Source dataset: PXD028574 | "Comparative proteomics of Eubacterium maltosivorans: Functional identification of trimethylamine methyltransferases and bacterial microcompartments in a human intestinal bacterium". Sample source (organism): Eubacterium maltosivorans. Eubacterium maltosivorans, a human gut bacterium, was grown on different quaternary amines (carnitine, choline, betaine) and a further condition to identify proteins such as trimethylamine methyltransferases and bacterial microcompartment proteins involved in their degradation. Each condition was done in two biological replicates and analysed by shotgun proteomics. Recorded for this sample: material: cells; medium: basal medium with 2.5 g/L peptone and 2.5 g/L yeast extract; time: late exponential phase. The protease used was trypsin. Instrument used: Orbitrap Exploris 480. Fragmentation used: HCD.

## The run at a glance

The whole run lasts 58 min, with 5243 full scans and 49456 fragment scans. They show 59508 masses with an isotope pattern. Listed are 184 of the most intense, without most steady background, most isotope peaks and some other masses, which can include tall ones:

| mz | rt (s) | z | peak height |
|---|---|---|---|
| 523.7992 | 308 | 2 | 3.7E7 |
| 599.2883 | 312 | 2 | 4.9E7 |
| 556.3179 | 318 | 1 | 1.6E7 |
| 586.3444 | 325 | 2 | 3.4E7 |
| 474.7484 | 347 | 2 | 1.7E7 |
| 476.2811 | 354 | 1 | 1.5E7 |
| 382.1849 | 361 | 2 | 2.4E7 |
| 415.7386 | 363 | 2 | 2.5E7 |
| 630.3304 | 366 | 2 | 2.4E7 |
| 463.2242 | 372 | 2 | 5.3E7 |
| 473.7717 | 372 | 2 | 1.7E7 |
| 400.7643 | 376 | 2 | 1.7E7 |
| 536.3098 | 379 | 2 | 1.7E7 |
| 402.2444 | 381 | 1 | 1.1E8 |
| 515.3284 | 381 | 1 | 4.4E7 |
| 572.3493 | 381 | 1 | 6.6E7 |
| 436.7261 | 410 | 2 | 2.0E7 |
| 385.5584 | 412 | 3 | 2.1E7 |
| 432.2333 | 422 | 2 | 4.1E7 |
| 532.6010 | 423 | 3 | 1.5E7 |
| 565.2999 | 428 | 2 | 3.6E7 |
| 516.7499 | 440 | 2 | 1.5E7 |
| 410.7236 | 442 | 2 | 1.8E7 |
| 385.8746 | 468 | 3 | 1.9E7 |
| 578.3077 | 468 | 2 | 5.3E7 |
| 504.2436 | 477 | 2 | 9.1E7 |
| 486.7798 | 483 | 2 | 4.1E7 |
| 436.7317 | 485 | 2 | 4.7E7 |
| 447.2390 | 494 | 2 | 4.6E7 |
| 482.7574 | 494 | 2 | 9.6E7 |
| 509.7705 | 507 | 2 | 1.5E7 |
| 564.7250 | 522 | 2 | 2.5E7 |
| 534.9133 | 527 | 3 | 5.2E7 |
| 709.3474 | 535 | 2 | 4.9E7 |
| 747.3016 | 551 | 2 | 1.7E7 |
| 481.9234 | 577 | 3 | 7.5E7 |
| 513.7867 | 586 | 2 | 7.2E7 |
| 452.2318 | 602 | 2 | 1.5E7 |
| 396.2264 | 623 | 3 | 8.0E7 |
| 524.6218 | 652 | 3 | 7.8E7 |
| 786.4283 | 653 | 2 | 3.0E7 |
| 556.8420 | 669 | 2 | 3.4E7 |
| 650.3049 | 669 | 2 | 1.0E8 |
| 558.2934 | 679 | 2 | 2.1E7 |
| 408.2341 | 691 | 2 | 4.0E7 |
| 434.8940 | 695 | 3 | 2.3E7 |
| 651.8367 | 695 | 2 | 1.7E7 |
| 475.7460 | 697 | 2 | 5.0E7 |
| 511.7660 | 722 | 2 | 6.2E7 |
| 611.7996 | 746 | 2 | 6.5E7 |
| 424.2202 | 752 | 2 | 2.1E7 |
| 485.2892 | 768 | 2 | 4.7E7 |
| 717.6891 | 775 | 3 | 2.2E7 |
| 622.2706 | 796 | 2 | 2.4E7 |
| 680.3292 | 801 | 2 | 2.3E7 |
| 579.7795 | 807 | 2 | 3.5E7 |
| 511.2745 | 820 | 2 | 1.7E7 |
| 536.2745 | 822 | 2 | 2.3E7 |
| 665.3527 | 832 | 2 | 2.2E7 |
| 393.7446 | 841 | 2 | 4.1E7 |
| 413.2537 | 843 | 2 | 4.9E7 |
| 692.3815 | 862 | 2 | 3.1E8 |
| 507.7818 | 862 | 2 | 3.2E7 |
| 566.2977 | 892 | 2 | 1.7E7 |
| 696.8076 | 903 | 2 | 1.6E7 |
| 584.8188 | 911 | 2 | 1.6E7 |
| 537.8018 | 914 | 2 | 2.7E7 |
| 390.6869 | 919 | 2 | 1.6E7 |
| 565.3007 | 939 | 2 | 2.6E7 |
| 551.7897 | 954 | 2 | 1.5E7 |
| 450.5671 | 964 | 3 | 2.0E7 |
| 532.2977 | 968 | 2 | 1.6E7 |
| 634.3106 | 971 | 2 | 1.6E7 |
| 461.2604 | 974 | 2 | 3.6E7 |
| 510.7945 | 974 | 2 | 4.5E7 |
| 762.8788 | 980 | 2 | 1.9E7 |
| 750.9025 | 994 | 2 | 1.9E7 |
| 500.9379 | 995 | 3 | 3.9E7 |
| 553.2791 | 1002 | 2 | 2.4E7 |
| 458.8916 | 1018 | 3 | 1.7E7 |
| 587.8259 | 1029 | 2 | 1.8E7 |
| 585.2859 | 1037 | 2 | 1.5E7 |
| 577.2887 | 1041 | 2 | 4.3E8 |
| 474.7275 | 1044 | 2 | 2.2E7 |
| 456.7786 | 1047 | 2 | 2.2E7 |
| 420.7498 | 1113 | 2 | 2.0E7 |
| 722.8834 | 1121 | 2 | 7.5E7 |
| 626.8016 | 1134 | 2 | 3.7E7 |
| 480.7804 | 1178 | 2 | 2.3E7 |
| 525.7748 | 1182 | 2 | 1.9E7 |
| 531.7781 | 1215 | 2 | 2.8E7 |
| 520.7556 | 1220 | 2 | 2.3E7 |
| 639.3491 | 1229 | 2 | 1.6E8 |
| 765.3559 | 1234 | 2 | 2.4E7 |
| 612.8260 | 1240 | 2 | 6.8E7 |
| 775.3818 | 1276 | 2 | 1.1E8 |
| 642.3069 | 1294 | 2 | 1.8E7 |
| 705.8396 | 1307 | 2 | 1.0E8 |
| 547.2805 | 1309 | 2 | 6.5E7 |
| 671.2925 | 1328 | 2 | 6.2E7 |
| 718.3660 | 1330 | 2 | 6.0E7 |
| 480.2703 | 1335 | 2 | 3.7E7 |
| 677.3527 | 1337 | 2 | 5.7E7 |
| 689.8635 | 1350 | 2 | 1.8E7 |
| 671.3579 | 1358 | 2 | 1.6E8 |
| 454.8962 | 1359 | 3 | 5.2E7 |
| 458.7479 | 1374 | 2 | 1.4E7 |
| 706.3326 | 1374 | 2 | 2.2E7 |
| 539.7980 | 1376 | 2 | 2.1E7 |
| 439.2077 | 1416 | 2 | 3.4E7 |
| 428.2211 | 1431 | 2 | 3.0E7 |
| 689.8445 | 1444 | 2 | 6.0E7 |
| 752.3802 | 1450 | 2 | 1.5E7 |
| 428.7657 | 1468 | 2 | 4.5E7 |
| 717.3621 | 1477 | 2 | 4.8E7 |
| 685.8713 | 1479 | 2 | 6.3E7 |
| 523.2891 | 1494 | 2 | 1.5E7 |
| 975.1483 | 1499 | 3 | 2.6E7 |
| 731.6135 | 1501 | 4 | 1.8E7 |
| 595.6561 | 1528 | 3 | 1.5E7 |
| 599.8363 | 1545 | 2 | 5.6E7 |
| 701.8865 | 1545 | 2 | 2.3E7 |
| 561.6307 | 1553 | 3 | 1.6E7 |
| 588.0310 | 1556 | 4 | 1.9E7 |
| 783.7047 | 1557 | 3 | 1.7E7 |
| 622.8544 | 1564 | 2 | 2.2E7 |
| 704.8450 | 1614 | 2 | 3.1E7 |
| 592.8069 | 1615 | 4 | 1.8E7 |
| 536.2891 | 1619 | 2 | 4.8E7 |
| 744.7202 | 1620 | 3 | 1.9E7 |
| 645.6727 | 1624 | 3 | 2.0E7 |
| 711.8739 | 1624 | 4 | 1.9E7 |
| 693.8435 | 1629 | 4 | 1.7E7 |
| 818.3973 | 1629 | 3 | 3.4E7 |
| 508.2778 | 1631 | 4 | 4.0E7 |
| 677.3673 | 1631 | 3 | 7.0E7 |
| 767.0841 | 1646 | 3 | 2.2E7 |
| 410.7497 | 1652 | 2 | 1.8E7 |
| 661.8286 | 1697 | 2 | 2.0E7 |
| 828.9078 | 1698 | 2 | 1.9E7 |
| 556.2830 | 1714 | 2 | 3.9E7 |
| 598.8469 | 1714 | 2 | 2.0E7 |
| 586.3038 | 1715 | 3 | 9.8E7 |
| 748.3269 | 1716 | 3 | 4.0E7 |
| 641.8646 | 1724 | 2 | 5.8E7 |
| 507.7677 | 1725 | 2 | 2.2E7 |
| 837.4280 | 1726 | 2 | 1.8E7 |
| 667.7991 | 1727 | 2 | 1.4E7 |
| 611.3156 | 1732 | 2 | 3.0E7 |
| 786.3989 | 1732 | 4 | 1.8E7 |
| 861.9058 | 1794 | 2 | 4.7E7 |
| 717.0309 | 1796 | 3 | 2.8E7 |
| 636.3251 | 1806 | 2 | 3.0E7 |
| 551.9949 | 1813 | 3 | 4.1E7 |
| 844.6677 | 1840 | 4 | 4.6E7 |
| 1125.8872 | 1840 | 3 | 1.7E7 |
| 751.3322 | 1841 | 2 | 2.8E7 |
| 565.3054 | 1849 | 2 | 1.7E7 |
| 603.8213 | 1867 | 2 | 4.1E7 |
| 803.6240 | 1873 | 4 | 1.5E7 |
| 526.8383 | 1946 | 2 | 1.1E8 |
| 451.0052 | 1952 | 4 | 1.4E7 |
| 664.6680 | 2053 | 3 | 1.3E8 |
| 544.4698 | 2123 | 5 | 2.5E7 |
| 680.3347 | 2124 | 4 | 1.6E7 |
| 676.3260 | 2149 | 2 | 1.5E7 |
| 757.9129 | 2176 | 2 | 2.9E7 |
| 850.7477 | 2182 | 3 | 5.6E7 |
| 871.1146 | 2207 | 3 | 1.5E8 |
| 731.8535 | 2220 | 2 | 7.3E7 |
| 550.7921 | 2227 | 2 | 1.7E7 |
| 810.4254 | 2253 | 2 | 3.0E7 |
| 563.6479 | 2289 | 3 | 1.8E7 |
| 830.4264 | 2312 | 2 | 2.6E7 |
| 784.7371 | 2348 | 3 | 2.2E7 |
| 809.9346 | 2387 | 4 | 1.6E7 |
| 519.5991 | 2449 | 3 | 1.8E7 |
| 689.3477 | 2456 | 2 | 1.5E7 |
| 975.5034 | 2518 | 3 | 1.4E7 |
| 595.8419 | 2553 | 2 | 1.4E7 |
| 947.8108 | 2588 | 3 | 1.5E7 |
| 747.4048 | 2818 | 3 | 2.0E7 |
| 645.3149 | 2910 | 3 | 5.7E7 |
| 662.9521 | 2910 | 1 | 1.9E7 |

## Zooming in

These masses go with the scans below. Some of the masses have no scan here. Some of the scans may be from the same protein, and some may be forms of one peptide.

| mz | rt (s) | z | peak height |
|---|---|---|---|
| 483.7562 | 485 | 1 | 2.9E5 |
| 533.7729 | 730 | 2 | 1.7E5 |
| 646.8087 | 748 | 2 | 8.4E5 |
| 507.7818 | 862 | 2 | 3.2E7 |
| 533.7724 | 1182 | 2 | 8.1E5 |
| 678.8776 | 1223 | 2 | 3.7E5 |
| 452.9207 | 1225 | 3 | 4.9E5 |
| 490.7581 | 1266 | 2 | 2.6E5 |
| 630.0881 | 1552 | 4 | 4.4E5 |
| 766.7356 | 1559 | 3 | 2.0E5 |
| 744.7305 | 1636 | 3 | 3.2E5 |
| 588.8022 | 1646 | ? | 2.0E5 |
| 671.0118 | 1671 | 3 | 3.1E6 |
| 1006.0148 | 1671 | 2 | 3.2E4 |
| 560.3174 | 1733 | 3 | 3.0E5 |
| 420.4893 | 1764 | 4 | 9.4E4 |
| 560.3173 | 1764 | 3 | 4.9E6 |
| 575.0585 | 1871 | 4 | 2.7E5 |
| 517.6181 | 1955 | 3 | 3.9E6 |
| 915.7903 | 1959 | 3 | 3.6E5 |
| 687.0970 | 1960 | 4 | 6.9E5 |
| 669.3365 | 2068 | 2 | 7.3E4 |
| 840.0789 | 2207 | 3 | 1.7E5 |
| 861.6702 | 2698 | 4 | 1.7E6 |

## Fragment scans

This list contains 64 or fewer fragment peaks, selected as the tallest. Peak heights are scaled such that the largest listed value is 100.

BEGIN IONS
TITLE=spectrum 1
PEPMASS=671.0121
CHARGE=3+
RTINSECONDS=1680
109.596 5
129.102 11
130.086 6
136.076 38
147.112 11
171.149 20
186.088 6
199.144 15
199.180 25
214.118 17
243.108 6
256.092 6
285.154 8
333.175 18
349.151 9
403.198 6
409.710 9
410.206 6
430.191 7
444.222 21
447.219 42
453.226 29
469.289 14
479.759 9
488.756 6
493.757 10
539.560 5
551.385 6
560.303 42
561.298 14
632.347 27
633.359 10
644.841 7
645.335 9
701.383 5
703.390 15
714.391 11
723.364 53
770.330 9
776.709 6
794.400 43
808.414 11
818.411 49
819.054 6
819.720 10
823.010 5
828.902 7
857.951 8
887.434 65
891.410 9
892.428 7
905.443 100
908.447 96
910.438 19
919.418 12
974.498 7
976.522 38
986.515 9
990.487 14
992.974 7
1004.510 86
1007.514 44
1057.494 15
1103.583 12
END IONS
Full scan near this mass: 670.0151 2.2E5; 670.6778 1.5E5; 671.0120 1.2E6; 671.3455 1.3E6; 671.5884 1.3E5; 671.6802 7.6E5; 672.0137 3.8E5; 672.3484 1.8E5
Ion assignments: 129.10 (y1-18) | 130.09 (y1-17) | 136.08 (imm. Y) | 147.11 (y1) | 171.15 (int VV-28) | 186.09 (int NA) | 199.14 (int VV) | 214.12 (int NV) | 285.15 (int VNA) | 333.18 (y3) | 349.15 (int NAY) | 409.71 (b7^2) | 430.19 (y4-17) | 444.22 (b8-18^2) | 447.22 (y4) | 453.23 (b8^2) | 469.29 (b4) | 493.76 (b9-18^2) | 560.30 (y5) | 632.35 (b5) | 644.84 (b12^2) | 703.39 (b6) | 723.36 (y6) | 794.40 (y7) | 818.41 (b7) | 887.43 (b8-18) | 891.41 (y8-17) | 905.44 (b8) | 908.45 (y8) | 976.52 (a9) | 986.52 (b9-18) | 990.49 (y9-17) | 1004.51 (b9) | 1007.51 (y9) | 1103.58 (b10)
Best match: VRNVYADSVVNAYINGEK (prob. 99%)

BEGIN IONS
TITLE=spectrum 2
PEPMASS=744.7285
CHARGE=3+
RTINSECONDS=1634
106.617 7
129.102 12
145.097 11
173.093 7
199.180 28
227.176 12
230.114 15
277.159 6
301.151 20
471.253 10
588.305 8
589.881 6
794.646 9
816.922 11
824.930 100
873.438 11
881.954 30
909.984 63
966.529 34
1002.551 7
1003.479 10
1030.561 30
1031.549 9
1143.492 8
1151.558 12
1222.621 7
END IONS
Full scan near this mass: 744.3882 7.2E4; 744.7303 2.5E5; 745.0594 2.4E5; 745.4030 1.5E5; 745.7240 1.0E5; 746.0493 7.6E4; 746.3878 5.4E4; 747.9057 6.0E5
Ion assignments: 145.10 (a2) | 173.09 (b2) | 230.11 (b3) | 301.15 (b4) | 471.25 (b6) | 588.31 (y12^2) | 824.93 (y16^2) | 909.98 (y18^2) | 966.53 (y19^2) | 1030.56 (y21^2)
Best match: TAGAIGIPGYRPAGVFTAGTAQR (prob. 90%)

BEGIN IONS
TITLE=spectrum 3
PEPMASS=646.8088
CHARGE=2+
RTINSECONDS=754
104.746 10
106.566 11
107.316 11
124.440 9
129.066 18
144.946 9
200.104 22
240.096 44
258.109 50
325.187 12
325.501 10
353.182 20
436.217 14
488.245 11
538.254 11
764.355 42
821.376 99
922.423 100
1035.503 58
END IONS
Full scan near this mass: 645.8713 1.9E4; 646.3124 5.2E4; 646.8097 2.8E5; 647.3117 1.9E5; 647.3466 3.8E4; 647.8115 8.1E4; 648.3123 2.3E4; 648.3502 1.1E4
Ion assignments: 240.10 (b2-18) | 258.11 (b2) | 353.18 (b3-18) | 538.25 (y4) | 764.36 (y6) | 821.38 (y7) | 922.42 (y8) | 1035.50 (y9)
Best match: EQLTGPEYAER (prob. 99%)

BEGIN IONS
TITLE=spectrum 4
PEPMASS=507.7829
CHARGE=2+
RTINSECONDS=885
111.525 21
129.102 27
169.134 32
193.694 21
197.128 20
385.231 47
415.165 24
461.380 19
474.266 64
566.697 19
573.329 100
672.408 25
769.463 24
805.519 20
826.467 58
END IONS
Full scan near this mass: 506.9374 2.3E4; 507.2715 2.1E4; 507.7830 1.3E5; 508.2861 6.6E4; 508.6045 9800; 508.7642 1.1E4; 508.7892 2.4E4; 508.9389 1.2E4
Ion assignments: 169.13 (int PV-28) | 197.13 (int PV) | 385.23 (y7^2) | 474.27 (y4) | 573.33 (y5) | 672.41 (y6) | 769.46 (y7) | 826.47 (y8)
Best match: TSGPVVGELR (prob. 99%)

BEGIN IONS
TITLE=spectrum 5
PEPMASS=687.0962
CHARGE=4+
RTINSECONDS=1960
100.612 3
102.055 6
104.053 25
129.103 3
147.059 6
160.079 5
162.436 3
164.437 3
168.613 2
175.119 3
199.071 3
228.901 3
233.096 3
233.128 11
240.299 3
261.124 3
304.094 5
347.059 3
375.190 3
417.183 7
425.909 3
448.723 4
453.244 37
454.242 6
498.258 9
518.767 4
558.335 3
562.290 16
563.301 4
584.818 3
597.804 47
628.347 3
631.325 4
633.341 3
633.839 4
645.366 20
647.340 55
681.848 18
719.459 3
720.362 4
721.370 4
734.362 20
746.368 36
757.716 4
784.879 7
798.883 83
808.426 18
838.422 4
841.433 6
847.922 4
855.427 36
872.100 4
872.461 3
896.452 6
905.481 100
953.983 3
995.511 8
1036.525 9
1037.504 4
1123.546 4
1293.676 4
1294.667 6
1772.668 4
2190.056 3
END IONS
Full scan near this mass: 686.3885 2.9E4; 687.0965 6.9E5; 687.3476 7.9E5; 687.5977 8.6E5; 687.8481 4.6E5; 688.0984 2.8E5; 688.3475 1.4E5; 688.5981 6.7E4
Ion assignments: 102.06 (imm. E) | 104.05 (imm. M) | 175.12 (y1) | 233.10 (int MT) | 233.13 (int PY-28) | 261.12 (int PY) | 304.09 (int C[+71.0371]E) | 375.19 (b10^3) | 417.18 (int C[+71.0371]EL) | 448.72 (b8^2) | 453.24 (y8^2) | 498.26 (b9^2) | 518.77 (y9^2) | 558.34 (y5) | 562.29 (b10^2) | 597.80 (b11^2) | 628.35 (y6-17) | 631.33 (b5) | 645.37 (y6) | 647.34 (b12^2) | 734.36 (b13^2) | 798.88 (b14^2) | 808.43 (y7) | 855.43 (b15^2) | 905.48 (y8) | 995.51 (b9) | 1036.53 (y9) | 1293.68 (b12)
Best match: RMTLEGAHVQAVC[+71.0371]ELMPYSNGLVR (prob. 90%)

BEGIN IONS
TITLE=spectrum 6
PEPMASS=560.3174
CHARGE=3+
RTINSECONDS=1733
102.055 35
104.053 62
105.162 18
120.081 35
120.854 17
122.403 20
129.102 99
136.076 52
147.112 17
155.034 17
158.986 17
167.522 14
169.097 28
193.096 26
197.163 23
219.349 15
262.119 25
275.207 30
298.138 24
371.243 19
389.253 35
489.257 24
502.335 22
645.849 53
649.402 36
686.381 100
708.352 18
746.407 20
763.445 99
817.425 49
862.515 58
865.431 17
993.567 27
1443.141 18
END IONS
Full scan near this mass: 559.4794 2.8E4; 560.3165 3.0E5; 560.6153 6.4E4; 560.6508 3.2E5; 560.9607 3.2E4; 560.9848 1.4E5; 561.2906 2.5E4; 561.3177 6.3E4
Ion assignments: 102.06 (imm. E) | 104.05 (imm. M) | 120.08 (imm. F) | 129.10 (y1-18) | 147.11 (y1) | 169.10 (int PA) | 262.12 (int NF) | 275.21 (y2) | 298.14 (int PAE) | 371.24 (b3-18) | 389.25 (b3) | 502.34 (y4) | 645.85 (y11^2) | 649.40 (y5) | 686.38 (b6) | 763.45 (y6) | 817.43 (b7) | 862.52 (y7) | 993.57 (y8)
Best match: KFLPAEMVNFNIKK (prob. 99%)

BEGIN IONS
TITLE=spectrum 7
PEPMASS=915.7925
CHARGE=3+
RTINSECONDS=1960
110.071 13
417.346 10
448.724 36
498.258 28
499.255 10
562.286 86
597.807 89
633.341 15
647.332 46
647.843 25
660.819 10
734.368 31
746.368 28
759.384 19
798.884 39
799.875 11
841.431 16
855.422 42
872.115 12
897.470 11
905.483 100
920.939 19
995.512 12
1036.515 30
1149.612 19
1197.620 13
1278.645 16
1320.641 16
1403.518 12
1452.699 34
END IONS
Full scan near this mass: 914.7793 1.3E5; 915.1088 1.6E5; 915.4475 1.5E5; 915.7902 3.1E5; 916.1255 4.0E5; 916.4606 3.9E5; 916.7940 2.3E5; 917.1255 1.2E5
Ion assignments: 110.07 (imm. H) | 448.72 (b8^2) | 498.26 (b9^2) | 562.29 (b10^2) | 597.81 (b11^2) | 647.33 (b12^2) | 734.37 (b13^2) | 759.38 (b7) | 798.88 (b14^2) | 855.42 (b15^2) | 905.48 (y8) | 920.94 (b16^2) | 995.51 (b9) | 1036.52 (y9) | 1149.61 (y10) | 1278.65 (y11) | 1452.70 (y12)
Best match: RMTLEGAHVQAVC[+71.0371]ELMPYSNGLVR (prob. 40%)

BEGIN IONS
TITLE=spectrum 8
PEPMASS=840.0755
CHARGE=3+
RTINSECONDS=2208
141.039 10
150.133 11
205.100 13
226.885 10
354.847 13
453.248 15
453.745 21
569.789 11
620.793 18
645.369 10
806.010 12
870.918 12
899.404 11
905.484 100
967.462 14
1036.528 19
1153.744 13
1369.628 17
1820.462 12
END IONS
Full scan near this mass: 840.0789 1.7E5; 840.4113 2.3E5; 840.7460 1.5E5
Compared with scan 5, this peptide measures about 227.15 Da lighter. Shared peaks include scan 5's y6, y8, y8^2 and y9. Shifted by that mass, divided by the ion's charge: scan 5's b13^2 to 620.79 (b12^2 here).
Ion assignments: 205.10 (a2) | 453.25 (y8^2) | 620.79 (b12^2) | 645.37 (y6) | 905.48 (y8) | 967.46 (b9) | 1036.53 (y9) | 1369.63 (b13)
Best match: MTLEGAHVQAVCELMPYSNGLVR (prob. 90%)

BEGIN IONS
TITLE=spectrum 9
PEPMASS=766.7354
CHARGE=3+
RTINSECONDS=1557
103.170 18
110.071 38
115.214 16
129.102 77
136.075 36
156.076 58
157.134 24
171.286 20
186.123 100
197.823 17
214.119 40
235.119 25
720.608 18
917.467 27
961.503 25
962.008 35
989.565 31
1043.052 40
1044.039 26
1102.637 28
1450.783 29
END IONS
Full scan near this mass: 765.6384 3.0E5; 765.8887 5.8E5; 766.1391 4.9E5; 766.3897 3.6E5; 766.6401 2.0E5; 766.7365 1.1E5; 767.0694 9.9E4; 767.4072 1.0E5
Ion assignments: 129.10 (y1-18) | 136.08 (imm. Y) | 186.12 (a2) | 214.12 (b2) | 917.47 (b17-18^2) | 961.50 (y18^2) | 962.01 (y18^2 M+1) | 989.57 (y9) | 1043.05 (y19^2) | 1102.64 (y10) | 1450.78 (y13)
Best match: NVYADSVVNAYIN[+0.9840]GEKIATKK (prob. 75%)

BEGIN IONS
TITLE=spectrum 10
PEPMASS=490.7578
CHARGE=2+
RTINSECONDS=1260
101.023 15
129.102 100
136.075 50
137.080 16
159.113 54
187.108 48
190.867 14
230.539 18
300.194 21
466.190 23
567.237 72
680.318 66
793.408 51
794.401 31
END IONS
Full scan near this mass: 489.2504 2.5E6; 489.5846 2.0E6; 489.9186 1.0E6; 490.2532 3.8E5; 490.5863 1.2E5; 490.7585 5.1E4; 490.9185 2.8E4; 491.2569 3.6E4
Ion assignments: 159.11 (a2) | 187.11 (b2) | 300.19 (b3) | 466.19 (y4) | 567.24 (y5) | 680.32 (y6) | 793.41 (y7)
Best match: SVILTMGCR at M+1 (prob. 99%)

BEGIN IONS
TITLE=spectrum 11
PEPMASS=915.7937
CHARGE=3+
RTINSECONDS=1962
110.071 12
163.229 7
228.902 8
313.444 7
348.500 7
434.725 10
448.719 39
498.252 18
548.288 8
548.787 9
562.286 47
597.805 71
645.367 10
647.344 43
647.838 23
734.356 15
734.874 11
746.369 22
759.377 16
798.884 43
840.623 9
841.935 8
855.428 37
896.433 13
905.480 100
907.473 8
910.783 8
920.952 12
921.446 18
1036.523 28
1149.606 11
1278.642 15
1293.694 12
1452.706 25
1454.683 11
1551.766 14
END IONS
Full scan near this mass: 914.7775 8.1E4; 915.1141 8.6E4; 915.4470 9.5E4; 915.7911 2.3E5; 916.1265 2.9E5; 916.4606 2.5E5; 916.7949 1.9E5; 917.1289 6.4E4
Ion assignments: 110.07 (imm. H) | 448.72 (b8^2) | 498.25 (b9^2) | 562.29 (b10^2) | 597.81 (b11^2) | 645.37 (y6) | 647.34 (b12^2) | 734.36 (b13^2) | 759.38 (b7) | 798.88 (b14^2) | 855.43 (b15^2) | 896.43 (b8) | 905.48 (y8) | 920.95 (b16^2) | 921.45 (b16^2 M+1) | 1036.52 (y9) | 1149.61 (y10) | 1278.64 (y11) | 1293.69 (b12) | 1452.71 (y12) | 1551.77 (y13)
Best match: RMTLEGAHVQAVC[+71.0371]ELMPYSNGLVR (prob. 40%)

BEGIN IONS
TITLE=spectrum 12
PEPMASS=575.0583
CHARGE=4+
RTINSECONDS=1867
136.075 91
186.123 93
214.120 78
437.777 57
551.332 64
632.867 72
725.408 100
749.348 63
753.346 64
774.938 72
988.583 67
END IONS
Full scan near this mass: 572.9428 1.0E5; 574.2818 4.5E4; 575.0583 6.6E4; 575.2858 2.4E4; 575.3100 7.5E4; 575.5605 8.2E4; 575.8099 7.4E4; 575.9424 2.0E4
Ion assignments: 136.08 (imm. Y) | 186.12 (a2) | 214.12 (b2) | 437.78 (y8^2) | 551.33 (y10^2) | 632.87 (y11^2) | 725.41 (y13^2) | 749.35 (b7) | 774.94 (y14^2) | 988.58 (y9)
Best match: NVYADSVVNAYINGEKIATKK (prob. 90%)

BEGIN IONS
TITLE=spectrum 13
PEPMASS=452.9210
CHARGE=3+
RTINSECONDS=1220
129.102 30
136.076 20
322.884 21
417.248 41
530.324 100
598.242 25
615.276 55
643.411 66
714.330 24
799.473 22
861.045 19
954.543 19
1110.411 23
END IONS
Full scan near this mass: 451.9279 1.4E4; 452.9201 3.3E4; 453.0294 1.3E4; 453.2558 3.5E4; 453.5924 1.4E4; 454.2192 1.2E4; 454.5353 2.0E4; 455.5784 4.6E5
Ion assignments: 417.25 (y3) | 530.32 (y4) | 598.24 (b6-17) | 615.28 (b6) | 643.41 (y5) | 714.33 (b7)
Best match: KDGAENVLILER (prob. 90%)

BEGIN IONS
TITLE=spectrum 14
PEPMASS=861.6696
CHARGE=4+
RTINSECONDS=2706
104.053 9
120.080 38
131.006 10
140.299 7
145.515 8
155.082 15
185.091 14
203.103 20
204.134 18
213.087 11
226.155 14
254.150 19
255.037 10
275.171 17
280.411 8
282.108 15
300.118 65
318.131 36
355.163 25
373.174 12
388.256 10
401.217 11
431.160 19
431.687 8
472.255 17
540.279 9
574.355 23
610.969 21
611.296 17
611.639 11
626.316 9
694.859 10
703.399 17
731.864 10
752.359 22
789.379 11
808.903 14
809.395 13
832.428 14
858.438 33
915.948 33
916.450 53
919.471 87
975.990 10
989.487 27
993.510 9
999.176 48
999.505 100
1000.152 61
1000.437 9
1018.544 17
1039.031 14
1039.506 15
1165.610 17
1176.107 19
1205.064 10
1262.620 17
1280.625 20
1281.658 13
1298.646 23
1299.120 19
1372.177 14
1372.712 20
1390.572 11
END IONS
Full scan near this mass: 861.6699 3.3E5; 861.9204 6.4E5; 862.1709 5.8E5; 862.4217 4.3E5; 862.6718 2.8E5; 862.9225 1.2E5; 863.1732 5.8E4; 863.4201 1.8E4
Ion assignments: 104.05 (imm. M) | 120.08 (imm. F) | 203.10 (a2) | 204.13 (y2) | 213.09 (b2-18) | 254.15 (int PGV) | 275.17 (y3) | 300.12 (b3-18) | 318.13 (b3) | 388.26 (y4) | 401.22 (int PGVF) | 431.16 (b4-18) | 472.26 (int PGVFA) | 574.36 (y6) | 703.40 (y7) | 919.47 (y9) | 999.18 (y28^3) | 999.51 (y28^3 M+1) | 1018.54 (y10) | 1165.61 (y11) | 1205.06 (b22-17^2) | 1262.62 (y23^2) | 1280.63 (y12)
Best match: ETSMPGVFAC[+71.0371]GNVVHVHDLVDFVSEESVLAGK (prob. 30%)

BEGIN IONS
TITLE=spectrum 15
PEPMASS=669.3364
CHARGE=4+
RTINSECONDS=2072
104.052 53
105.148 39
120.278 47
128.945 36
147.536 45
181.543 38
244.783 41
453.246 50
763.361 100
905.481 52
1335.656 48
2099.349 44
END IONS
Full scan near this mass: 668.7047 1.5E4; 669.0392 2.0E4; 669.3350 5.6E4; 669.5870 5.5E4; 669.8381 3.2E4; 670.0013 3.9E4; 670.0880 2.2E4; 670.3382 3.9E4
Against scan 5, the neutral mass is about 71.04 Da lighter. Shared peaks include scan 5's y8 and y8^2. Moved by the same mass, divided by the ion's charge: that scan's b14^2 to 763.36.
Ion assignments: 104.05 (imm. M) | 453.25 (y8^2) | 763.36 (b14^2) | 905.48 (y8)
Best match: RMTLEGAHVQAVCELMPYSNGLVR (prob. 60%)

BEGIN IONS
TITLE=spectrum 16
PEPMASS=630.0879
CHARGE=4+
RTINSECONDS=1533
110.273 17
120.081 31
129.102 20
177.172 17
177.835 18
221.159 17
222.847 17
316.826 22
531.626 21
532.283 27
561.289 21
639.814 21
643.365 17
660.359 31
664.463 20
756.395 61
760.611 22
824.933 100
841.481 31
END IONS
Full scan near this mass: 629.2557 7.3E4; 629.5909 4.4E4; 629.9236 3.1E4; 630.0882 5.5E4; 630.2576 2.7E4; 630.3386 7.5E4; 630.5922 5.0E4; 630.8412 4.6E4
Ion assignments: 120.08 (imm. F) | 532.28 (y5) | 756.40 (b8) | 824.93 (y16^2)
Best match: ERTAGAIGIPGYRPAGVFTAGTAQR (prob. 60%)

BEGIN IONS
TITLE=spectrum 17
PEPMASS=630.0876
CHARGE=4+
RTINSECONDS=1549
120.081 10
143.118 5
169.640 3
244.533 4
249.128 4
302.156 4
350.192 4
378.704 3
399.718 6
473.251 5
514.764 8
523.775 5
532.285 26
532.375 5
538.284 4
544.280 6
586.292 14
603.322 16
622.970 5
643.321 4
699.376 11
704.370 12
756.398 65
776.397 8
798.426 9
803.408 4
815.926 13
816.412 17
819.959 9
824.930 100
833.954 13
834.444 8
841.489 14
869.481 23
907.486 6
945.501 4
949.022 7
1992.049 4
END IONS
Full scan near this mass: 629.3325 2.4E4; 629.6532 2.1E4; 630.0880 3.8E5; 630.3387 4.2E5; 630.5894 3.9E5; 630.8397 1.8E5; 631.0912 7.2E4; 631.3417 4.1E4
Ion assignments: 120.08 (imm. F) | 249.13 (b5-18^2) | 350.19 (b7^2) | 378.70 (b8^2) | 532.29 (y5) | 586.29 (b6) | 603.32 (y6) | 699.38 (b7) | 704.37 (y7) | 756.40 (b8) | 776.40 (y15^2) | 815.93 (y16-18^2) | 816.41 (y16-17^2) | 824.93 (y16^2) | 833.95 (b17^2) | 841.49 (a9) | 869.48 (b9) | 907.49 (b18^2)
Best match: ERTAGAIGIPGYRPAGVFTAGTAQR (prob. 90%)

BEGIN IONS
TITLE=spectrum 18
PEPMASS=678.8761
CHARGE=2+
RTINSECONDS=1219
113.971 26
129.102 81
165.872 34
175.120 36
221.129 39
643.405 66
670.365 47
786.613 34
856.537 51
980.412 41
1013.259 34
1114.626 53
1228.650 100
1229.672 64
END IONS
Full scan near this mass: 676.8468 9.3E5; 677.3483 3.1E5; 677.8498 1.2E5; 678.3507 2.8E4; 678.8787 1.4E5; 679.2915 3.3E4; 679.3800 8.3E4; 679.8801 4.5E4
Ion assignments: 175.12 (y1) | 643.41 (y5) | 670.37 (parent-17^2) | 856.54 (y7) | 1228.65 (y11)
Best match: KDGAENVLILER (prob. 90%)

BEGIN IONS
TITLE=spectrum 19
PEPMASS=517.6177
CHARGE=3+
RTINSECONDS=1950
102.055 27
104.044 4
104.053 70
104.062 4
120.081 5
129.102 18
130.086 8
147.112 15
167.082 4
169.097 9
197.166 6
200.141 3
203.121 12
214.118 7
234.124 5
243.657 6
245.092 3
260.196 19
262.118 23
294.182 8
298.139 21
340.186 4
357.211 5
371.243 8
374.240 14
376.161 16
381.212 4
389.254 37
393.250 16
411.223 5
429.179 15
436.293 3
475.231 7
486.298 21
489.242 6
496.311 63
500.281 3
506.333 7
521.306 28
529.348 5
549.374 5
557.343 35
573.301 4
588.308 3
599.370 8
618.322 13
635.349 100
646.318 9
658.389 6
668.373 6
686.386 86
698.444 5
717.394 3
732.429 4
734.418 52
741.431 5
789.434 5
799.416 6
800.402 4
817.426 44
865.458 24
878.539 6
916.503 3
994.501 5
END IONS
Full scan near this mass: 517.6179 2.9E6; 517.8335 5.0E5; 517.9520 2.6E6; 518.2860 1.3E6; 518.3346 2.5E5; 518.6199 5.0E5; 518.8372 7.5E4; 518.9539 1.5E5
Relative to scan 6, this peptide measures about 128.10 Da lighter. Shared peaks include that scan's b3, b6, b7 and y1. Moved by the same mass: that scan's y4 to 374.24 (y3 here), y5 to 521.31 (y4 here), y6 to 635.35 (y5 here), y7 to 734.42 (y6 here), y8 to 865.46 (y7 here).
Ion assignments: 102.06 (imm. E) | 104.05 (imm. M) | 120.08 (imm. F) | 129.10 (y1-18) | 130.09 (y1-17) | 147.11 (y1) | 169.10 (int PA) | 214.12 (int VN) | 234.12 (int NF-28) | 243.66 (b4^2) | 260.20 (y2) | 262.12 (int NF) | 298.14 (int PAE) | 357.21 (y3-17) | 371.24 (b3-18) | 374.24 (y3) | 376.16 (int NFN) | 389.25 (b3) | 411.22 (int LPAE) | 429.18 (int PAEM) | 475.23 (int VNFN) | 489.24 (y8-17^2) | 521.31 (y4) | 529.35 (a5) | 557.34 (b5) | 618.32 (y5-17) | 635.35 (y5) | 658.39 (a6) | 668.37 (b6-18) | 686.39 (b6) | 717.39 (y6-17) | 734.42 (y6) | 789.43 (a7) | 799.42 (b7-18) | 800.40 (b7-17) | 817.43 (b7) | 865.46 (y7) | 994.50 (y8)
Best match: KFLPAEMVNFNIK (prob. 99%)

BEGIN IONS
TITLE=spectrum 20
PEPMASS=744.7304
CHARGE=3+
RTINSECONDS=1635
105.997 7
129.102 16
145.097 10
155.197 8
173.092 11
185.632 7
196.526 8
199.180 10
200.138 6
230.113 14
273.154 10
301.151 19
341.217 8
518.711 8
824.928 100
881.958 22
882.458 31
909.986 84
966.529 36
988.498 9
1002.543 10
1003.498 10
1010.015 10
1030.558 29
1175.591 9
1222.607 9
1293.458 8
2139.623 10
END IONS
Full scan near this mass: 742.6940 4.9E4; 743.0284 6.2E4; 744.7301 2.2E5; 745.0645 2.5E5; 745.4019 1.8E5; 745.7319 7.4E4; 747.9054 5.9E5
Same precursor as scan 2 and at about the same time. The peaks in common include that scan's b2, b3, b4, y16^2, y18^2, y19^2 and y21^2.
Ion assignments: 145.10 (a2) | 173.09 (b2) | 230.11 (b3) | 273.15 (a4) | 301.15 (b4) | 824.93 (y16^2) | 909.99 (y18^2) | 966.53 (y19^2) | 1030.56 (y21^2)
Best match: TAGAIGIPGYRPAGVFTAGTAQR (prob. 60%)

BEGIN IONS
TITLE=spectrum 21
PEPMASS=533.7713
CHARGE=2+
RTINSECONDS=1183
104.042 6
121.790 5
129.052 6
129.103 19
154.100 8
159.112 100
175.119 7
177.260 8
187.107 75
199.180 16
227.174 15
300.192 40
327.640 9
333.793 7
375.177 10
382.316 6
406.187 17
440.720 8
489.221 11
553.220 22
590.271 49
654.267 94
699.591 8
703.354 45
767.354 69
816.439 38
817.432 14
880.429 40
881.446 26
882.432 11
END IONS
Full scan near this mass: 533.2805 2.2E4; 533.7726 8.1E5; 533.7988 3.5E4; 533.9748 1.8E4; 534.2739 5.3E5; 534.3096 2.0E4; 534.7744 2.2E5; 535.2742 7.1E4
Ion assignments: 159.11 (a2) | 175.12 (y1) | 187.11 (b2) | 199.18 (int IL-28) | 227.17 (int IL) | 300.19 (b3) | 327.64 (y5^2) | 375.18 (y6-18^2) | 406.19 (y3) | 440.72 (y7^2) | 489.22 (y4-64) | 553.22 (y4) | 590.27 (y5-64) | 654.27 (y5) | 703.35 (y6-64) | 767.35 (y6) | 816.44 (y7-64) | 880.43 (y7)
Best match: SVILTM[+15.9949]GC[+71.0371]R (prob. 75%)

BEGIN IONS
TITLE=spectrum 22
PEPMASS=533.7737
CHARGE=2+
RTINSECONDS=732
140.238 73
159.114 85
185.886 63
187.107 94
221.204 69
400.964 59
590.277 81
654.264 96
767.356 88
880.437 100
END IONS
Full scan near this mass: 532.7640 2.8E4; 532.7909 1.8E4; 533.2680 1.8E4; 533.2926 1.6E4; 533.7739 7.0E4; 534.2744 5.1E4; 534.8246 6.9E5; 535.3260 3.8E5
Ion assignments: 159.11 (a2) | 187.11 (b2) | 654.26 (y5) | 767.36 (y6) | 880.44 (y7)
Best match: SVILTM[+15.9949]GC[+71.0371]R (prob. 35%)

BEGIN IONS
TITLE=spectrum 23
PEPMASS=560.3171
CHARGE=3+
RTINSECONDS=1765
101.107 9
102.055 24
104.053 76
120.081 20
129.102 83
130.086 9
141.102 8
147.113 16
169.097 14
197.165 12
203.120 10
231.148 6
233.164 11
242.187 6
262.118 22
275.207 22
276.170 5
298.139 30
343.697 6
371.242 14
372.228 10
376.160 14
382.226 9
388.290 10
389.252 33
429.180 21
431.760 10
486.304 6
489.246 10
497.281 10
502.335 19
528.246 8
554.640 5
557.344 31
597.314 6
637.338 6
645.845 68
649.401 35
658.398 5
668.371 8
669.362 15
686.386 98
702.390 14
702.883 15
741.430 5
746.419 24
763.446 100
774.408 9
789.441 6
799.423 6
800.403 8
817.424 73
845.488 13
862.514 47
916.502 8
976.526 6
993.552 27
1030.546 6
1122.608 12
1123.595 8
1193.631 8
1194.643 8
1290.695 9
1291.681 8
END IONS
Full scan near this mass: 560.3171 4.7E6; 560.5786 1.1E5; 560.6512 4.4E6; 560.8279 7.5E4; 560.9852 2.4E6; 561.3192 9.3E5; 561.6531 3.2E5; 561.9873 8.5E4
Same precursor as scan 6. Recurring here: scan 6's y1, y2, y4, y5, y6, y7, y8 and y11^2.
Ion assignments: 101.11 (a1) | 102.06 (imm. E) | 104.05 (imm. M) | 120.08 (imm. F) | 129.10 (y1-18) | 130.09 (y1-17) | 141.10 (int PA-28) | 147.11 (y1) | 169.10 (int PA) | 242.19 (int IK) | 262.12 (int NF) | 275.21 (y2) | 276.17 (b2) | 298.14 (int PAE) | 343.70 (b6^2) | 371.24 (b3-18) | 372.23 (b3-17) | 376.16 (int NFN) | 382.23 (y6^2) | 388.29 (y3) | 389.25 (b3) | 429.18 (int PAEM) | 431.76 (y7^2) | 486.30 (b4) | 489.25 (int NFNI) | 497.28 (y8^2) | 502.34 (y4) | 528.25 (int PAEMV) | 554.64 (parent-17^3) | 557.34 (b5) | 597.31 (y10^2) | 637.34 (y11-17^2) | 645.85 (y11^2) | 649.40 (y5) | 668.37 (b6-18) | 669.36 (b6-17) | 686.39 (b6) | 702.39 (y12^2) | 746.42 (y6-17) | 763.45 (y6) | 799.42 (b7-18) | 800.40 (b7-17) | 817.42 (b7) | 845.49 (y7-17) | 862.51 (y7) | 916.50 (b8) | 976.53 (y8-17) | 993.55 (y8) | 1030.55 (b9) | 1122.61 (y9) | 1193.63 (y10) | 1194.64 (y10 M+1) | 1290.70 (y11)
Best match: KFLPAEMVNFNIKK (prob. 99%)

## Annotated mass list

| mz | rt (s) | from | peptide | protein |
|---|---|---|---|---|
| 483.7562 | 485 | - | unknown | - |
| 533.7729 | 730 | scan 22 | SVILTM[+15.9949]GC[+71.0371]R (only a guess) | FAD-dependent oxidoreductase (A0A4P9C973), if the peptide is right |
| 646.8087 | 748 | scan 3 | EQLTGPEYAER | FAD-dependent oxidoreductase (A0A4P9C973) |
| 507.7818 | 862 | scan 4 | TSGPVVGELR | FAD-dependent oxidoreductase (A0A4P9C973) |
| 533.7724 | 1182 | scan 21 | SVILTM[+15.9949]GC[+71.0371]R (uncertain) | FAD-dependent oxidoreductase (A0A4P9C973), if the peptide is right |
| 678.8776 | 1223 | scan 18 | KDGAENVLILER | FAD-dependent oxidoreductase (A0A4P9C973) |
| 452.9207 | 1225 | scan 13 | KDGAENVLILER | FAD-dependent oxidoreductase (A0A4P9C973) |
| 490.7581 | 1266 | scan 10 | SVILTMGCR at M+1 | FAD-dependent oxidoreductase (A0A4P9C973) |
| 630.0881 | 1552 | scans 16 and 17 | ERTAGAIGIPGYRPAGVFTAGTAQR | FAD-dependent oxidoreductase (A0A4P9C973) |
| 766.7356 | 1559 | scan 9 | NVYADSVVNAYIN[+0.9840]GEKIATKK (uncertain) | FAD-dependent oxidoreductase (A0A4P9C973), if the peptide is right |
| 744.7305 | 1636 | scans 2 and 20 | TAGAIGIPGYRPAGVFTAGTAQR | FAD-dependent oxidoreductase (A0A4P9C973) |
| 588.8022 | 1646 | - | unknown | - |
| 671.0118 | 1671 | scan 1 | VRNVYADSVVNAYINGEK | FAD-dependent oxidoreductase (A0A4P9C973) |
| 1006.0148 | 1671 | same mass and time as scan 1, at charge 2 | VRNVYADSVVNAYINGEK | FAD-dependent oxidoreductase (A0A4P9C973) |
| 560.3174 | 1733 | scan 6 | KFLPAEMVNFNIKK | FAD-dependent oxidoreductase (A0A4P9C973) |
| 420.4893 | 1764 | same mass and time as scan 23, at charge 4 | KFLPAEMVNFNIKK | FAD-dependent oxidoreductase (A0A4P9C973) |
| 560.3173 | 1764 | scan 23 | KFLPAEMVNFNIKK | FAD-dependent oxidoreductase (A0A4P9C973) |
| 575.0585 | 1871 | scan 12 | NVYADSVVNAYINGEKIATKK | FAD-dependent oxidoreductase (A0A4P9C973) |
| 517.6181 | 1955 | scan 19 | KFLPAEMVNFNIK | FAD-dependent oxidoreductase (A0A4P9C973) |
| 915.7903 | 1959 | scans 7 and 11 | RMTLEGAHVQAVC[+71.0371]ELMPYSNGLVR (only a guess) | FAD-dependent oxidoreductase (A0A4P9C973), if the peptide is right |
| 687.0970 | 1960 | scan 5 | RMTLEGAHVQAVC[+71.0371]ELMPYSNGLVR | FAD-dependent oxidoreductase (A0A4P9C973) |
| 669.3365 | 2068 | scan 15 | RMTLEGAHVQAVCELMPYSNGLVR (uncertain) | FAD-dependent oxidoreductase (A0A4P9C973), if the peptide is right |
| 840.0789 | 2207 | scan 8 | MTLEGAHVQAVCELMPYSNGLVR | FAD-dependent oxidoreductase (A0A4P9C973) |
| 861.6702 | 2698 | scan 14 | ETSMPGVFAC[+71.0371]GNVVHVHDLVDFVSEESVLAGK (only a guess) | FAD-dependent oxidoreductase (A0A4P9C973), if the peptide is right |

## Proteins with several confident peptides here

- Scans 1, 2, 3, 4, 5, 6, 8, 10, 12, 13, 17, 18, 19 and 23: 12 peptides of FAD-dependent oxidoreductase (CPZ25_007860, A0A4P9C973). These scans cover residues 23-34, 57-67, 113-146, 174-197, 276-285, 364-386 and 389-402 of its 424 residues. Scans 7, 9, 11, 14, 15, 16, 20, 21 and 22 may belong here too.